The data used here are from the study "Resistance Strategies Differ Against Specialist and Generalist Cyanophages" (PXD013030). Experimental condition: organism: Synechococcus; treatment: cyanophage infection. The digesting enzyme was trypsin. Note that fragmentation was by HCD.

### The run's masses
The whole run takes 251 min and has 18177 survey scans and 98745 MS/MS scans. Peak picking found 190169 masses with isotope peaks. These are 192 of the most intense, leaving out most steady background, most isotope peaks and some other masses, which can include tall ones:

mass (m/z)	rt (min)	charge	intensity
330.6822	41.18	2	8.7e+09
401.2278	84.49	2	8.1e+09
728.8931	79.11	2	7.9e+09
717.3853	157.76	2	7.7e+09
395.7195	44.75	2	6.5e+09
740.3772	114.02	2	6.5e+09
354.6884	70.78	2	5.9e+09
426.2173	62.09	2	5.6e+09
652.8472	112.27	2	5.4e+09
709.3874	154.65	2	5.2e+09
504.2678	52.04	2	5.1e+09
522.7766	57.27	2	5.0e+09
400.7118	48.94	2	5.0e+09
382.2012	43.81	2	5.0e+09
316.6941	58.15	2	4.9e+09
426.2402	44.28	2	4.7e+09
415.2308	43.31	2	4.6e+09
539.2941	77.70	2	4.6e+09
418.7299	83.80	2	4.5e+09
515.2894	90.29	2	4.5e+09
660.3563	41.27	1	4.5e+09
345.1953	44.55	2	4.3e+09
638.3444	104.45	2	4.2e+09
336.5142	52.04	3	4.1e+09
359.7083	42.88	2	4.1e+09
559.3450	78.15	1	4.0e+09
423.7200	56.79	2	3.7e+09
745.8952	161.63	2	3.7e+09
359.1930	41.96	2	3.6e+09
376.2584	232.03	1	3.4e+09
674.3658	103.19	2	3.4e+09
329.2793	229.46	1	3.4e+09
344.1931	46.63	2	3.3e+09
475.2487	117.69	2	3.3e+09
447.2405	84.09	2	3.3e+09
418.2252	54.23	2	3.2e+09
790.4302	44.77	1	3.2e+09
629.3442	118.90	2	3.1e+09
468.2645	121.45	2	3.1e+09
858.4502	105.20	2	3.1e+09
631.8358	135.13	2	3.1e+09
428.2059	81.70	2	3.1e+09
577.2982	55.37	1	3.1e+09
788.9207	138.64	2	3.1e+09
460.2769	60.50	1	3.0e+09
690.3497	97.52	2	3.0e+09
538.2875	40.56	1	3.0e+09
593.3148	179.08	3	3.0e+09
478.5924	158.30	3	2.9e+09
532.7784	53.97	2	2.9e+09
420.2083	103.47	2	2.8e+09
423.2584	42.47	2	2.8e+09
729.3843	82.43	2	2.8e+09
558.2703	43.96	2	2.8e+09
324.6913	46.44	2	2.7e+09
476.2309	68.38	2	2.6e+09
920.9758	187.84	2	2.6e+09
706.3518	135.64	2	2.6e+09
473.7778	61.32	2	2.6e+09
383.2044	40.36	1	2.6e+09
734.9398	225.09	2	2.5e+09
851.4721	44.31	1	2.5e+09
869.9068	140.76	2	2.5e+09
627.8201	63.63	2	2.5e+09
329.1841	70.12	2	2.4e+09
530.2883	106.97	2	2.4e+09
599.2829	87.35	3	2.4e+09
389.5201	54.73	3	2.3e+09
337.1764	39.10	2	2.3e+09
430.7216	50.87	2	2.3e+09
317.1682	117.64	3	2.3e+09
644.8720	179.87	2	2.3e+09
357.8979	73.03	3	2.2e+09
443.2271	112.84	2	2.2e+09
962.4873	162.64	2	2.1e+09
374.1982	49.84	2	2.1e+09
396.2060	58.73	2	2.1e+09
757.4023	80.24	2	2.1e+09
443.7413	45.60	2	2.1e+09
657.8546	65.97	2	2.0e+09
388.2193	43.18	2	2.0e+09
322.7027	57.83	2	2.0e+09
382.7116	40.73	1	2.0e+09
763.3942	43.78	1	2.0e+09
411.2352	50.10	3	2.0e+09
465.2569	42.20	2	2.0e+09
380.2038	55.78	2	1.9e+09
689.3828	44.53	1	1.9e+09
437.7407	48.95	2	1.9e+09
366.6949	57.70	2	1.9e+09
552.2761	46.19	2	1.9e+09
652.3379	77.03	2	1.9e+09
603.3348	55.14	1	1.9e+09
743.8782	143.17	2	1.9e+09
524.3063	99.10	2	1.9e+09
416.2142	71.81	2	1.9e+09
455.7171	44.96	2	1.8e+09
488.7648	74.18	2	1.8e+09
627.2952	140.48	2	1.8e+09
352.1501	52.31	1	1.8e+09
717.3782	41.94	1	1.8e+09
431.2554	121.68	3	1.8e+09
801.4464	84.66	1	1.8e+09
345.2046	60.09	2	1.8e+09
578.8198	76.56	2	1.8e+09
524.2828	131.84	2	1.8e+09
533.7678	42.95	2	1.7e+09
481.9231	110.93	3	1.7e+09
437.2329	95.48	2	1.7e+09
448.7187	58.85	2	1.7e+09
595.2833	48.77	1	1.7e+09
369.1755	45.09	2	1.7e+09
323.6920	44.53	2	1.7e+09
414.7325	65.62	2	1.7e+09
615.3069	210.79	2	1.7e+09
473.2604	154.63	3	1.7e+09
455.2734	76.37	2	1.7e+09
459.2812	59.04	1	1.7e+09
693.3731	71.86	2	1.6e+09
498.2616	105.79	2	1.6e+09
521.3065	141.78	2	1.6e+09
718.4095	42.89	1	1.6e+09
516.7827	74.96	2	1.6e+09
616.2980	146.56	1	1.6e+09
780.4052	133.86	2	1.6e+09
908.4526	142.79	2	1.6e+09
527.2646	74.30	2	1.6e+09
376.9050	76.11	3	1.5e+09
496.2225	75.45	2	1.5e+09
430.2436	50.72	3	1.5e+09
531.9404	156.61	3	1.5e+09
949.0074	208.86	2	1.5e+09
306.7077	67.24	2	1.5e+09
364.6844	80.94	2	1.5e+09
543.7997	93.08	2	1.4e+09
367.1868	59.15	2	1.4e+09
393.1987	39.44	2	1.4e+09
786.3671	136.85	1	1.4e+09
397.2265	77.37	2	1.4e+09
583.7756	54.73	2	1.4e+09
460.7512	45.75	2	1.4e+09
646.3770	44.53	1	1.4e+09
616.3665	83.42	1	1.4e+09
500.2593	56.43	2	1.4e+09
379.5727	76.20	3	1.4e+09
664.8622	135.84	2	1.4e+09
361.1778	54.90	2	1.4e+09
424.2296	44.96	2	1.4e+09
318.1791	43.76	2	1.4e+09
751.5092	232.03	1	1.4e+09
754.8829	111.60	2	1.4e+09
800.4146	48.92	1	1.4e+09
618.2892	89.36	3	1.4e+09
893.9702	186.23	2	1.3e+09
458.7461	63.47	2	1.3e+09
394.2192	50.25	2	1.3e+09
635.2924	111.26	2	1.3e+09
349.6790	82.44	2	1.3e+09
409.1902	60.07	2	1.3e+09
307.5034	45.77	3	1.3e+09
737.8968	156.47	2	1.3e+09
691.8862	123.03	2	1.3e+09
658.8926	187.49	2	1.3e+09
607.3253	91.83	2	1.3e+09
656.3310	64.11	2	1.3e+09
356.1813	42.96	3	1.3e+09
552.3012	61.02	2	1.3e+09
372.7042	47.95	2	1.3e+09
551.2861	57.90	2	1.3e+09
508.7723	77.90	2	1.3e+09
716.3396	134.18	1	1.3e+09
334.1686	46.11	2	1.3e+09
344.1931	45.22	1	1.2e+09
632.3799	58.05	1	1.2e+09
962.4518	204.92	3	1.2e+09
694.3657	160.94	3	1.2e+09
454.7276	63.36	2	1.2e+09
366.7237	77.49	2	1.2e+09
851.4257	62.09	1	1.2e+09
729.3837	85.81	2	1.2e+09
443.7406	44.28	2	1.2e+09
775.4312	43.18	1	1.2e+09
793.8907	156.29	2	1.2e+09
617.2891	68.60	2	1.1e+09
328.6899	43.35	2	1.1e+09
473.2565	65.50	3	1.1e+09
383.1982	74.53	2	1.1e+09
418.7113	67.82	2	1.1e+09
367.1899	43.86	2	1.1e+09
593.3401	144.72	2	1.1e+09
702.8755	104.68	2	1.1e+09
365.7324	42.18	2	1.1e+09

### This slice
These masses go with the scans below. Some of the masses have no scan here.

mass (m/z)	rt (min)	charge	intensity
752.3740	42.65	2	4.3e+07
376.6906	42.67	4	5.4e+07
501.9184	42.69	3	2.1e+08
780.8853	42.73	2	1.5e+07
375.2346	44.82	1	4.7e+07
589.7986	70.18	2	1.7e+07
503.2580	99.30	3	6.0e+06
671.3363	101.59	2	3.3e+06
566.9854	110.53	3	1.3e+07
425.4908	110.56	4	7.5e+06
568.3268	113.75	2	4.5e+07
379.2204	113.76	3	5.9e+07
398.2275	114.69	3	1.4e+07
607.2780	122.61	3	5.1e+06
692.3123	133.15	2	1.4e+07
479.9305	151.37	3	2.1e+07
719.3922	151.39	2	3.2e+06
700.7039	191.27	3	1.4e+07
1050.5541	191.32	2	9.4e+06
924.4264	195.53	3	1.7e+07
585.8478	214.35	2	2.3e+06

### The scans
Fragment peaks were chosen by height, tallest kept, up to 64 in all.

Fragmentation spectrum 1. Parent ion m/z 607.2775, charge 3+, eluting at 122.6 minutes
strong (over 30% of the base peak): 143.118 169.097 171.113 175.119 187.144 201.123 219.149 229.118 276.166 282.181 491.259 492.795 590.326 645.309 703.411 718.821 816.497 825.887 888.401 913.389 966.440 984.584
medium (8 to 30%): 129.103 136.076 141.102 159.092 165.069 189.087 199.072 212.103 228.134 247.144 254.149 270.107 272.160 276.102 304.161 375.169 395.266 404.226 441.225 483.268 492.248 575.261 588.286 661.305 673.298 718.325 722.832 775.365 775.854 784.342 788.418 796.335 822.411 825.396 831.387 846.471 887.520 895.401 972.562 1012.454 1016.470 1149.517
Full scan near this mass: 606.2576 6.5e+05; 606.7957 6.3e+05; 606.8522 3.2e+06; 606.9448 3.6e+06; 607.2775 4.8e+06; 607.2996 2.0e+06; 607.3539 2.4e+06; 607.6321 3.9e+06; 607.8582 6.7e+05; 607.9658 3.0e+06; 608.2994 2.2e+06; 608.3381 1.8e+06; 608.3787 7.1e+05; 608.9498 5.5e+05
Suggested sequence: M[Oxidation]QVVEAEQGWGFHER at M+1
Probability: 99%
Peak annotations:
175.119,y1 +R
304.161,y2 +E
441.225,y3 +H
588.286,y4 +F
645.309,y5 +G
831.387,y6 +W
888.401,y7 +G
1016.470,y8 +Q
673.298,y11^2+ +EAE
722.832,y12^2+ +V
276.102,b2 +M[Oxidation]Q
375.169,b3 +V
212.103,b2-CH4SO
159.092,immonium W

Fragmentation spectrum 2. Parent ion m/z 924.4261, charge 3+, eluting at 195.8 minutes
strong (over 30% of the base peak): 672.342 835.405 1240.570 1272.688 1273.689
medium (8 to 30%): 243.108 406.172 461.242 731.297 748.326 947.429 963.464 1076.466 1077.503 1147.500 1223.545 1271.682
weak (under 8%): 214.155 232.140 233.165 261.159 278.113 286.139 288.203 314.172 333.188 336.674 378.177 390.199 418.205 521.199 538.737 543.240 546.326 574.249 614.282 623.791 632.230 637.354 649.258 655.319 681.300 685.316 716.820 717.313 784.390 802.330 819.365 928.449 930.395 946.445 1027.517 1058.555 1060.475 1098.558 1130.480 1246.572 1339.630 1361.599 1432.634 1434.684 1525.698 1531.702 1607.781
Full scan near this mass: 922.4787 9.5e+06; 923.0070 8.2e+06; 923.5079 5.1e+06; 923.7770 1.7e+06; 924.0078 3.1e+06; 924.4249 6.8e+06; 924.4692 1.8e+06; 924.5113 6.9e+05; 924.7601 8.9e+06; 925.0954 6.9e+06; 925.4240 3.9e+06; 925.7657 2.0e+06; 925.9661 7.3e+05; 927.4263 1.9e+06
Suggested sequence: AGNYDQVAQEAVDAVYNQYPNGATGR
Probability: 99%
Peak annotations:
232.140,y2 +GR
333.188,y3 +T
461.242,y5 +GA
672.342,y7 +PN
336.674,y7^2+
835.405,y8 +Y
418.205,y8^2+
963.464,y9 +Q
1077.503,y10 +N
1240.570,y11 +Y
1339.630,y12 +V
1525.698,y14 +DA
243.108,b3 +AGN
406.172,b4 +Y
521.199,b5 +D
649.258,b6 +Q
748.326,b7 +V
819.365,b8 +A
947.429,b9 +Q
1076.466,b10 +E
1147.500,b11 +A
1246.572,b12 +V
1361.599,b13 +D
1432.634,b14 +A
1531.702,b15 +V
655.319,y7-NH3
946.445,y9-NH3
1060.475,y10-NH3
1223.545,y11-NH3
632.230,b6-NH3
731.297,b7-NH3
802.330,b8-NH3
930.395,b9-NH3
1130.480,b11-NH3
378.177,a4
278.113,NY internal
286.139,AVD internal

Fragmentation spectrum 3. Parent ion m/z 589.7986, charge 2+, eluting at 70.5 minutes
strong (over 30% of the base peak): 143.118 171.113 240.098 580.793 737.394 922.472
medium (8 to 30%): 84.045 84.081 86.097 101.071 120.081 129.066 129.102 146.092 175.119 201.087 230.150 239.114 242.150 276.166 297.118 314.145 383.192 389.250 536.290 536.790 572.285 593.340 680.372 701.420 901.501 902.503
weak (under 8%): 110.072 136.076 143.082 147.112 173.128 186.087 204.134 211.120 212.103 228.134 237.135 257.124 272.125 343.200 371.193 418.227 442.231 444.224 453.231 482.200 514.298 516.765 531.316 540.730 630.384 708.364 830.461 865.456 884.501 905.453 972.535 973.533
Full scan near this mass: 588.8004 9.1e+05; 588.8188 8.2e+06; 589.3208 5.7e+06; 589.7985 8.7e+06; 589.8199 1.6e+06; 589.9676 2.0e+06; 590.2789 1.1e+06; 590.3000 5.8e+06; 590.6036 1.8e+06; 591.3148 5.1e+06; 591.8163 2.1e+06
Suggested sequence: QQGQGSGFITR
Probability: 99%
Peak annotations:
175.119,y1 +R
276.166,y2 +T
389.250,y3 +I
593.340,y5 +GF
680.372,y6 +S
737.394,y7 +G
865.456,y8 +Q
922.472,y9 +G
257.124,b2 +QQ
314.145,b3 +G
905.453,y9-NH3
453.231,y9-NH3^2+
516.765,y10-H2O^2+
239.114,b2-H2O
240.098,b2-NH3
297.118,b3-NH3
482.200,b5-NH3
101.071,a1
580.793,parent-H2O^2+
186.087,QG internal
84.045,immonium Q-NH3
86.097,immonium L/I
120.081,immonium F

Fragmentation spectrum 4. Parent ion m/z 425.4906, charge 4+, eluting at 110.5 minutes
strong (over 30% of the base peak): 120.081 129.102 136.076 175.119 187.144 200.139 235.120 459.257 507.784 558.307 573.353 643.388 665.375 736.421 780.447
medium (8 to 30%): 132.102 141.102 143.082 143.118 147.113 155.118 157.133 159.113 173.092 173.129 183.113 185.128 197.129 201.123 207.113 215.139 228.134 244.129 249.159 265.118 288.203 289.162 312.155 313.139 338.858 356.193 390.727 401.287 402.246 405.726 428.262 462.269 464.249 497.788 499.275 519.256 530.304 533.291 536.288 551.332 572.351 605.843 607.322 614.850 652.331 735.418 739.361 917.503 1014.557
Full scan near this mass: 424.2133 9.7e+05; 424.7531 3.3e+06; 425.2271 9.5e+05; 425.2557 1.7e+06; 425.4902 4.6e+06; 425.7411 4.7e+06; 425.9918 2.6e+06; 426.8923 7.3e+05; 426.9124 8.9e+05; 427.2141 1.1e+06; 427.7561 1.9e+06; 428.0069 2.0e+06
Suggested sequence: NLAATITPHHLQINR
Probability: 99%
Peak annotations:
175.119,y1 +R
289.162,y2 +N
402.246,y3 +I
530.304,y4 +Q
643.388,y5 +L
780.447,y6 +H
390.727,y6^2+
917.503,y7 +H
459.257,y7^2+
1014.557,y8 +P
507.784,y8^2+
338.858,y8^3+
558.307,y9^2+ +T
614.850,y10^2+ +I
665.375,y11^2+ +T
228.134,b2 +NL
499.275,y8-NH3^2+
605.843,y10-H2O^2+
200.139,a2
143.082,AA internal
157.133,LA-CO internal
173.092,AT internal
185.128,LA internal
187.144,TI-CO internal
197.129,TI-H2O internal
215.139,TI internal
235.120,PH internal
244.129,AAT internal
356.193,QIN internal

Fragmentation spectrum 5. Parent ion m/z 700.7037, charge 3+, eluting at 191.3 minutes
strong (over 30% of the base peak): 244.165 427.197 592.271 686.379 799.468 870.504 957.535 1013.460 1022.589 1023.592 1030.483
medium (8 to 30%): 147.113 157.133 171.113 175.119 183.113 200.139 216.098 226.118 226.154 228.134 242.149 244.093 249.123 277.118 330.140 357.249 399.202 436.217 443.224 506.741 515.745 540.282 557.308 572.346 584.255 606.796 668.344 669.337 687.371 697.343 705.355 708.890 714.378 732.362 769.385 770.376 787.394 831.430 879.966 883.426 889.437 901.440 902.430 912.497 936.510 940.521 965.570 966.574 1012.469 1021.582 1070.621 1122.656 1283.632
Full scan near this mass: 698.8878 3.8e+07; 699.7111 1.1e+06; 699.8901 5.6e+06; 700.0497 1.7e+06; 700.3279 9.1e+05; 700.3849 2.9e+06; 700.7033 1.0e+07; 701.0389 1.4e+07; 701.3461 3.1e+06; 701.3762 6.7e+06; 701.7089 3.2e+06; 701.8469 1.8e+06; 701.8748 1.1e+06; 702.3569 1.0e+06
Suggested sequence: QPAFLETNELSAINSQLPK
Probability: 99%
Peak annotations:
147.113,y1 +K
244.165,y2 +P
357.249,y3 +L
686.379,y6 +NSQ
799.468,y7 +I
870.504,y8 +A
957.535,y9 +S
1070.621,y10 +L
226.118,b2 +QP
557.308,b5 +AFL
787.394,b7 +ET
901.440,b8 +N
1030.483,b9 +E
226.154,y2-H2O
427.197,b4-NH3
540.282,b5-NH3
668.344,b6-H2O
769.385,b7-H2O
770.376,b7-NH3
883.426,b8-H2O
1012.469,b9-H2O
1013.460,b9-NH3
1283.632,b12-H2O
200.139,IN-CO internal
216.098,TN internal
228.134,IN internal
242.149,QL internal
244.093,NE internal
330.140,NSQ internal
443.224,INSQ internal

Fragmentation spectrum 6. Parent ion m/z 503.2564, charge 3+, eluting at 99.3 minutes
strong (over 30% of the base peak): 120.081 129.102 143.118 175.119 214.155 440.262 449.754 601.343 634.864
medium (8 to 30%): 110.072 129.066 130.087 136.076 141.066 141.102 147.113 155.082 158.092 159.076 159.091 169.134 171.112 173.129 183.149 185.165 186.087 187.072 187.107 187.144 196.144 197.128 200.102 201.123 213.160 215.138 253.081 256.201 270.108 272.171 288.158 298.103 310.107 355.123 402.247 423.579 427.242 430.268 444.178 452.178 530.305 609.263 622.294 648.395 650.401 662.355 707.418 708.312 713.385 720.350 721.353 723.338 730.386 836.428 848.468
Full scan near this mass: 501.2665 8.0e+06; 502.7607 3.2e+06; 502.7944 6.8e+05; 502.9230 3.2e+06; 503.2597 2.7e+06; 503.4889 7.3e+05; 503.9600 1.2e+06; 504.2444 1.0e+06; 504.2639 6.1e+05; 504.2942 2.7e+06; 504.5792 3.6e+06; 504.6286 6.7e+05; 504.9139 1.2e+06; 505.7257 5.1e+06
Suggested sequence: ITQASEFEAQQVR at M+1
Probability: 99%
Peak annotations:
175.119,y1 +R
402.247,y3 +QV
530.305,y4 +Q
601.343,y5 +A
730.386,y6 +E
215.138,b2 +IT
158.092,y1-NH3
197.128,b2-H2O
187.144,a2
120.081,immonium F

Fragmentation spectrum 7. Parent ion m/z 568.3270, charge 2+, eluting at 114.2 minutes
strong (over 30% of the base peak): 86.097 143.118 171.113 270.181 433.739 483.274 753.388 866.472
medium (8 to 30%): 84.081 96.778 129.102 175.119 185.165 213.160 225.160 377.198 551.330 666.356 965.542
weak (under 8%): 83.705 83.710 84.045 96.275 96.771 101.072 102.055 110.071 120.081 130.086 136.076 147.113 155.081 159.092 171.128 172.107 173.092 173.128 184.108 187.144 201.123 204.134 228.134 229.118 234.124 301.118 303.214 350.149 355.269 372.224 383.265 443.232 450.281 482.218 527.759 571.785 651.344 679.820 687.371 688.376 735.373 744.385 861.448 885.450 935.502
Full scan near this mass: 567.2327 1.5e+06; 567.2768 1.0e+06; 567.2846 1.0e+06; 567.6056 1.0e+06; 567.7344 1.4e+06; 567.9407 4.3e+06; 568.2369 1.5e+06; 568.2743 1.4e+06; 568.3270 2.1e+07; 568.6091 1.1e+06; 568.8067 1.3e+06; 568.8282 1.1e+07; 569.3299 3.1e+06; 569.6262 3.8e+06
Suggested sequence: GLVLSDTFKR
Probability: 99%
Peak annotations:
175.119,y1 +R
303.214,y2 +K
450.281,y3 +F
551.330,y4 +T
666.356,y5 +D
753.388,y6 +S
377.198,y6^2+
866.472,y7 +L
433.739,y7^2+
965.542,y8 +V
483.274,y8^2+
171.113,b2 +GL
270.181,b3 +V
383.265,b4 +L
735.373,y6-H2O
143.118,a2
355.269,a4
173.128,LS-CO internal
185.165,LV-CO internal
201.123,LS internal
213.160,LV internal
84.081,immonium K-NH3
86.097,immonium L/I
120.081,immonium F

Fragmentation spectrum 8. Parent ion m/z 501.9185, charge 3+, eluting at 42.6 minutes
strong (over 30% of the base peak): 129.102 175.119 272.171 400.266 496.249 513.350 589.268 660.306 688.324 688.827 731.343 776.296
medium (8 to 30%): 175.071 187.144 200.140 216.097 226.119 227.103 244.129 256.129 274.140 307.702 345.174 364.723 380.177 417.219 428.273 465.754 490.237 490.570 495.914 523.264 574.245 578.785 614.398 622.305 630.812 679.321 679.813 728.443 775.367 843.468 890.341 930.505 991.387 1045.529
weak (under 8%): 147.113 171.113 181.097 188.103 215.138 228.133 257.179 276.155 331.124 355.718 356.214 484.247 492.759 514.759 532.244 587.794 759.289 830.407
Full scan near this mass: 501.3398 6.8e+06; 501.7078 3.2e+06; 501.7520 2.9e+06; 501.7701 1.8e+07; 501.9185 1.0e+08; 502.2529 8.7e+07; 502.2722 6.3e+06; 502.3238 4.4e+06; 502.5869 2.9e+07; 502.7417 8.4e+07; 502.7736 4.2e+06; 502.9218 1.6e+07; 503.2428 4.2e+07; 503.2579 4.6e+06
Suggested sequence: KDSQDSDNTIKPR
Probability: 99%
Peak annotations:
175.119,y1 +R
272.171,y2 +P
400.266,y3 +K
513.350,y4 +I
257.179,y4^2+
614.398,y5 +T
307.702,y5^2+
728.443,y6 +N
364.723,y6^2+
843.468,y7 +D
930.505,y8 +S
465.754,y8^2+
1045.529,y9 +D
523.264,y9^2+
630.812,y11^2+ +SQ
688.324,y12^2+ +D
244.129,b2 +KD
574.245,b5 +SQD
890.341,b8 +SDN
991.387,b9 +T
355.718,y6-H2O^2+
356.214,y6-NH3^2+
578.785,y10-NH3^2+
622.305,y11-NH3^2+
679.321,y12-H2O^2+
679.813,y12-NH3^2+
226.119,b2-H2O
227.103,b2-NH3
495.914,parent-H2O^3+
187.144,TI-CO internal
188.103,SQ-CO internal
215.138,TI internal
216.097,SQ internal
331.124,DSQ internal
688.827,y12^2+ isotope
Looks chimeric with: SSVAAGDGANR (2+), giving b2 175.071, b3 274.140, b4 345.174, y4 417.219, y5 532.244, y6 589.268, y7 660.306, y8 731.343, y9 830.407

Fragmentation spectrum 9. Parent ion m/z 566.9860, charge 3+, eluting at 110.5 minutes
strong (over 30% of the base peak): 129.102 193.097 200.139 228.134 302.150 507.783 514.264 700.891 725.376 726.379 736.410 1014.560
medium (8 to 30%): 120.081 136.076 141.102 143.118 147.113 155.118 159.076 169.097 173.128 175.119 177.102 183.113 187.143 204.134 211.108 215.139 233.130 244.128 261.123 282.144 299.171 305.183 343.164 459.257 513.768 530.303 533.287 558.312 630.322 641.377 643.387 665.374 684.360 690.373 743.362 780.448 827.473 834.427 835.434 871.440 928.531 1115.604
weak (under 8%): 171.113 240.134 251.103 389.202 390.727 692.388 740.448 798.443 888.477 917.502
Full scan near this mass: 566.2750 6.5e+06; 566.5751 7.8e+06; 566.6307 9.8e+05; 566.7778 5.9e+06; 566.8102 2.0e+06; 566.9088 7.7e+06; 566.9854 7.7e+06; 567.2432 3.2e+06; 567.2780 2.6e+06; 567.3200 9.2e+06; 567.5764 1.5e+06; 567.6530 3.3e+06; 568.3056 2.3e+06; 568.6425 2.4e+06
The same neutral mass as scan 4, in a different charge state and at about the same time. Shared peaks include that scan's y6, y6^2+, y7, y7^2+, y8, y8^2+, y9^2+ and y11^2+.
Suggested sequence: NLAATITPHHLQINR
Probability: 99%
Peak annotations:
175.119,y1 +R
530.303,y4 +QIN
643.387,y5 +L
780.448,y6 +H
390.727,y6^2+
917.502,y7 +H
459.257,y7^2+
1014.560,y8 +P
507.783,y8^2+
1115.604,y9 +T
558.312,y9^2+
665.374,y11^2+ +TI
700.891,y12^2+ +A
736.410,y13^2+ +A
228.134,b2 +NL
299.171,b3 +A
211.108,b2-NH3
282.144,b3-NH3
200.139,a2
244.128,AAT internal

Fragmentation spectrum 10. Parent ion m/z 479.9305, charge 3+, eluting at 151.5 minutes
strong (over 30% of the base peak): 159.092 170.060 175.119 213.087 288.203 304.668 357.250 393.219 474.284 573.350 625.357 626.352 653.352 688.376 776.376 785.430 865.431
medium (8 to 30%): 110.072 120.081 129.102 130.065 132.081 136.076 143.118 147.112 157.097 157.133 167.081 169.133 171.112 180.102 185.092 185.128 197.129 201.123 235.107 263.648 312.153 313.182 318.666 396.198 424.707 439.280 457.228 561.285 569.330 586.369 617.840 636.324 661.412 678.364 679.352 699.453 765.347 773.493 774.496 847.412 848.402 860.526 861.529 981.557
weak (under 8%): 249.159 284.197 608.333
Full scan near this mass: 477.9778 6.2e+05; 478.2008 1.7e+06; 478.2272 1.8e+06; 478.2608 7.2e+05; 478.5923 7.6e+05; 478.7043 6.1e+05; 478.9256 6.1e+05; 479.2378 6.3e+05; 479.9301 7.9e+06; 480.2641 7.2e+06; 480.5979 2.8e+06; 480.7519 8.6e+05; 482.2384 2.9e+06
Suggested sequence: WNRPVPDVWLR
Probability: 99%
Peak annotations:
175.119,y1 +R
288.203,y2 +L
474.284,y3 +W
573.350,y4 +V
688.376,y5 +D
785.430,y6 +P
393.219,y6^2+
981.557,y8 +PV
569.330,y9^2+ +R
626.352,y10^2+ +N
457.228,b3 +WNR
653.352,b5 +PV
865.431,b7 +PD
617.840,y10-NH3^2+
636.324,b5-NH3
318.666,b5-NH3^2+
848.402,b7-NH3
424.707,b7-NH3^2+
625.357,a5
169.133,PV-CO internal
185.092,PD-CO internal
197.129,PV internal
213.087,PD internal
312.153,VPD internal
159.092,immonium W

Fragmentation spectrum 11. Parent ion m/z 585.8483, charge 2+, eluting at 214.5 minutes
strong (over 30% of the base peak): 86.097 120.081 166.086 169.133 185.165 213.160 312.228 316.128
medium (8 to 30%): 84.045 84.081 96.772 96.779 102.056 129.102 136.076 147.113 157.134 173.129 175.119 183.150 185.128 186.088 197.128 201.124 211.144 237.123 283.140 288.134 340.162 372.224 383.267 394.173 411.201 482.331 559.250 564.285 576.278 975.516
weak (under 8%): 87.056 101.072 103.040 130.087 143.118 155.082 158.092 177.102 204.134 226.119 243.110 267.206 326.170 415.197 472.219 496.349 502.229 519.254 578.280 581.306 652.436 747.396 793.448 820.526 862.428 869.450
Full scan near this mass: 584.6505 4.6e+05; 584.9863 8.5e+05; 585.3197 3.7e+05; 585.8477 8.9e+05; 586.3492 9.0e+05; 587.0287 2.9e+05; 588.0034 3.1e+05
Suggested sequence: LVVLGLGPANAF
Probability: 99%
Peak annotations:
166.086,y1 +F
237.123,y2 +A
519.254,y5 +PAN
576.278,y6 +G
213.160,b2 +LV
312.228,b3 +V
482.331,b5 +LG
652.436,b7 +LG
820.526,b9 +PA
502.229,y5-NH3
559.250,y6-NH3
185.165,a2
155.082,GP internal
158.092,AN-CO internal
186.088,AN internal
226.119,GPA internal
283.140,PAN internal
340.162,GPAN internal
383.267,VLGL internal
86.097,immonium L/I
87.056,immonium N
120.081,immonium F

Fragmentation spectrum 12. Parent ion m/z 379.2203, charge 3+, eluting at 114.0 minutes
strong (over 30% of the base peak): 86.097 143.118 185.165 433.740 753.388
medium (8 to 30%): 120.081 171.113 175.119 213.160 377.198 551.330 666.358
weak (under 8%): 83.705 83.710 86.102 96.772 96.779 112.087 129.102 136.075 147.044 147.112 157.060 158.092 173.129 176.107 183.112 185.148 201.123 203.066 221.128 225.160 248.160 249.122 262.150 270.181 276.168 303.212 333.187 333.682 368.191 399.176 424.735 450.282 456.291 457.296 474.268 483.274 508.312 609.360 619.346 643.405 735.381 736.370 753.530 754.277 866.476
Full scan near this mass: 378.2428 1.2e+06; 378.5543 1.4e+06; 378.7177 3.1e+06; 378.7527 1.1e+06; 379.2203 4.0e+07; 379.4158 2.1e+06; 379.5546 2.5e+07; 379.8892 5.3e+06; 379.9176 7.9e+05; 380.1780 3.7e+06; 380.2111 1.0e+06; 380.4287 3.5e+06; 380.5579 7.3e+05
Same neutral mass as scan 7, in a different charge state and at about the same time. The peaks in common include scan 7's y3, y4, y5, y6, y6^2+, y7, y7^2+ and y8^2+.
Suggested sequence: GLVLSDTFKR
Probability: 99%
Peak annotations:
175.119,y1 +R
303.212,y2 +K
450.282,y3 +F
551.330,y4 +T
276.168,y4^2+
666.358,y5 +D
333.682,y5^2+
753.388,y6 +S
377.198,y6^2+
866.476,y7 +L
433.740,y7^2+
483.274,y8^2+ +V
171.113,b2 +GL
270.181,b3 +V
158.092,y1-NH3
735.381,y6-H2O
368.191,y6-H2O^2+
424.735,y7-H2O^2+
474.268,y8-H2O^2+
143.118,a2
173.129,LS-CO internal
183.112,LS-H2O internal
185.165,LV-CO internal
201.123,LS internal
203.066,SD internal
213.160,LV internal
221.128,TF-CO internal
249.122,TF internal
86.097,immonium L/I
112.087,immonium R-NH3
120.081,immonium F

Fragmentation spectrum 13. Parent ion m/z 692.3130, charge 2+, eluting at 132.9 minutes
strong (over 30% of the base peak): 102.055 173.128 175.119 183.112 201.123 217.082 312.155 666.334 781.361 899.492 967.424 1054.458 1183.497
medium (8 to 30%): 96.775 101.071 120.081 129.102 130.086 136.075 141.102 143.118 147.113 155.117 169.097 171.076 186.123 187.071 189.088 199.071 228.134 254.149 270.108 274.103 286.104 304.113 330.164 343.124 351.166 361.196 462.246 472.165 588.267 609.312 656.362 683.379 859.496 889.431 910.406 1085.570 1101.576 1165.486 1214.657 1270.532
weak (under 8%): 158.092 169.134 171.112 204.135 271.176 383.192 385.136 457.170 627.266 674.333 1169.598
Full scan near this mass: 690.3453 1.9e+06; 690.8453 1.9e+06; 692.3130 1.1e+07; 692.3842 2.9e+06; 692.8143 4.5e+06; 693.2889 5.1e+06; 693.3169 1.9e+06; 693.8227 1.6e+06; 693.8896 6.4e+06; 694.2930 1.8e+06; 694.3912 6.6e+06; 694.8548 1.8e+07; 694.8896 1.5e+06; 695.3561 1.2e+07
Suggested sequence: LSESGEN[Deamidated]GFTWR
Probability: 99%
Peak annotations:
175.119,y1 +R
361.196,y2 +W
462.246,y3 +T
609.312,y4 +F
666.334,y5 +G
781.361,y6 +N[Deamidated]
910.406,y7 +E
967.424,y8 +G
1054.458,y9 +S
1183.497,y10 +E
1270.532,y11 +S
201.123,b2 +LS
330.164,b3 +E
158.092,y1-NH3
1165.486,y10-H2O
183.112,b2-H2O
312.155,b3-H2O
173.128,a2
187.071,GE internal
189.088,SE-CO internal
199.071,SE-H2O internal
217.082,SE internal
274.103,ESG internal
286.104,SES-H2O internal
304.113,SES internal
102.055,immonium E
120.081,immonium F

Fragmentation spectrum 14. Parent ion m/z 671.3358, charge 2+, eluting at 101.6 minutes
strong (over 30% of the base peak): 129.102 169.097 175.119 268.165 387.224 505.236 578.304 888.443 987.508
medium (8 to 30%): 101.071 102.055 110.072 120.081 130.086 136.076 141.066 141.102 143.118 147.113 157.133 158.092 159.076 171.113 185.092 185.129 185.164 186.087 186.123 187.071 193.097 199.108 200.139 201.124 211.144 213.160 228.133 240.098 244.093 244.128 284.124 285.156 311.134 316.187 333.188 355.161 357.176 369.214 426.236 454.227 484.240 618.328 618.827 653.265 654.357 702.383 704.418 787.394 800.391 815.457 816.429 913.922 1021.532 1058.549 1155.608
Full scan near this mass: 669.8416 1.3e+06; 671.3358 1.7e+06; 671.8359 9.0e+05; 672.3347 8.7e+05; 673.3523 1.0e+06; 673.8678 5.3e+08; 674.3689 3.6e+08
Suggested sequence: GEPAVTDPATLDR
Probability: 95%
Peak annotations:
175.119,y1 +R
787.394,y7
888.443,y8 +T
987.508,y9 +V
1058.549,y10 +A
1155.608,y11 +P
578.304,y11^2+
187.071,b2 +GE
284.124,b3 +P
355.161,b4 +A
454.227,b5 +V
158.092,y1-NH3
654.357,y6-H2O
159.076,a2
426.236,a5
268.165,PAV internal
369.214,PAVT internal
484.240,PAVTD internal
102.055,immonium E

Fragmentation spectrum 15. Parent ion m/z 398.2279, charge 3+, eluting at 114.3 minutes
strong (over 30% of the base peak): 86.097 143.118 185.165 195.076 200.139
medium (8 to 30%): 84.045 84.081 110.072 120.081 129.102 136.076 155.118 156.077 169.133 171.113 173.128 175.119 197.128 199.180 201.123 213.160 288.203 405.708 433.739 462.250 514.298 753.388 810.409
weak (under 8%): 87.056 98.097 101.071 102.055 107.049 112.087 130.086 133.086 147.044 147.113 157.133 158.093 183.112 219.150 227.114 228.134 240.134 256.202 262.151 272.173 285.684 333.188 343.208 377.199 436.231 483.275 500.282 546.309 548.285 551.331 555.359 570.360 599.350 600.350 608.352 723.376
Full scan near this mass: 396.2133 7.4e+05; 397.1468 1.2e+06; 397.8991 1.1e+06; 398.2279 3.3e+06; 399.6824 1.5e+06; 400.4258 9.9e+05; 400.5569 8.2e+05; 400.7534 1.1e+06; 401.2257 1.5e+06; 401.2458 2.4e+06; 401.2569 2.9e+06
Against scan 7, the neutral mass is about 57.02 Da heavier. Shared peaks include scan 7's b2 and y1. Shifted by that mass, divided by the ion's charge: that scan's y4 to 608.352, y5 to 723.376, y6 to 810.409, y6^2+ to 405.708, y7^2+ to 462.250.
Suggested sequence: GLVLSDTFK[Carbamidomethyl]R
Probability: 55%
Other possibilities: [Carbamidomethyl]-GLVLSDTFKR (confidence 10%); GLVLSD[Carbamidomethyl]TFKR (confidence 5%); other (confidence 30%)
The fragments leave the site open.
Peak annotations, taking the likeliest candidate:
175.119,y1 +R
608.352,y4 +TFK[Carbamidomethyl]
723.376,y5 +D
810.409,y6 +S
405.708,y6^2+
462.250,y7^2+ +L
171.113,b2 +GL
158.093,y1-NH3
343.208,y2-NH3
143.118,a2
86.097,immonium L/I
112.087,immonium R-NH3
120.081,immonium F

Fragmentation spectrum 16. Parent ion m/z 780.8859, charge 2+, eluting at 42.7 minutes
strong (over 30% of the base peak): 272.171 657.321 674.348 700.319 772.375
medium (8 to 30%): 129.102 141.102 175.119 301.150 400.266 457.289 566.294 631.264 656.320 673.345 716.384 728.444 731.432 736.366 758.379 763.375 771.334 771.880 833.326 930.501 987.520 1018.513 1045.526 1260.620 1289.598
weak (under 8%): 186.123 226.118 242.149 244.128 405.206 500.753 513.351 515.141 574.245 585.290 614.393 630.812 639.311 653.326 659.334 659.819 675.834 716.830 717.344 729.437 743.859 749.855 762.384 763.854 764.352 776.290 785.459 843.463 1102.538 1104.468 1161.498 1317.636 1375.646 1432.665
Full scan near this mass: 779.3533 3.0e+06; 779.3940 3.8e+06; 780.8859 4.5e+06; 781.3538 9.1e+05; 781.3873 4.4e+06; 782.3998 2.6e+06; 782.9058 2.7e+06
Compared with scan 8, the neutral mass is about 57.02 Da heavier. Recurring here: scan 8's y3, y4, y5, y6, y7, y8, y9 and y11^2+. Shifted by that mass, divided by the ion's charge: that scan's b2 to 301.150, b5 to 631.264, y12^2+ to 716.830.
Suggested sequence: KD[Carbamidomethyl]SQDSDNTIKPR
Probability: 50%
Other possibilities: K[Carbamidomethyl]DSQDSDNTIKPR (confidence 10%); [Carbamidomethyl]-KDSQDSDNTIKPR (confidence 5%); other (confidence 35%)
The fragments leave the site open.
Peak annotations, taking the likeliest candidate:
175.119,y1 +R
272.171,y2 +P
400.266,y3 +K
513.351,y4 +I
614.393,y5 +T
728.444,y6 +N
843.463,y7 +D
930.501,y8 +S
1045.526,y9 +D
1260.620,y11 +SQ
630.812,y11^2+
1432.665,y12 +D[Carbamidomethyl]
716.830,y12^2+
301.150,b2 +KD[Carbamidomethyl]
631.264,b5 +SQD
833.326,b7 +SD
1161.498,b10 +NTI
1289.598,b11 +K
771.880,parent-H2O^2+
772.375,parent-NH3^2+

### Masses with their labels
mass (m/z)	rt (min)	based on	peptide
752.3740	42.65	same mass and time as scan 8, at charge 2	KDSQDSDNTIKPR
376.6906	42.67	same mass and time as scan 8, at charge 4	KDSQDSDNTIKPR
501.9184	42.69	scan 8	KDSQDSDNTIKPR
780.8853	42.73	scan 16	KD[Carbamidomethyl]SQDSDNTIKPR (uncertain)
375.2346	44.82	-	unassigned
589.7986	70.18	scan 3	QQGQGSGFITR
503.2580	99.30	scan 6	ITQASEFEAQQVR at M+1
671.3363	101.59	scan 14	GEPAVTDPATLDR
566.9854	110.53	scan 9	NLAATITPHHLQINR
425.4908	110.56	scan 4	NLAATITPHHLQINR
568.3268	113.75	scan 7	GLVLSDTFKR
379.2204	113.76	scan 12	GLVLSDTFKR
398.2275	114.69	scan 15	GLVLSDTFK[Carbamidomethyl]R (uncertain)
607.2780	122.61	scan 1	M[Oxidation]QVVEAEQGWGFHER at M+1
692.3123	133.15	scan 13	LSESGEN[Deamidated]GFTWR
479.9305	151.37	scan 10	WNRPVPDVWLR
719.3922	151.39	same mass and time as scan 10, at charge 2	WNRPVPDVWLR
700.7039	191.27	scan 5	QPAFLETNELSAINSQLPK
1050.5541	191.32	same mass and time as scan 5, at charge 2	QPAFLETNELSAINSQLPK
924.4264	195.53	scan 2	AGNYDQVAQEAVDAVYNQYPNGATGR
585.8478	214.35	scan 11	LVVLGLGPANAF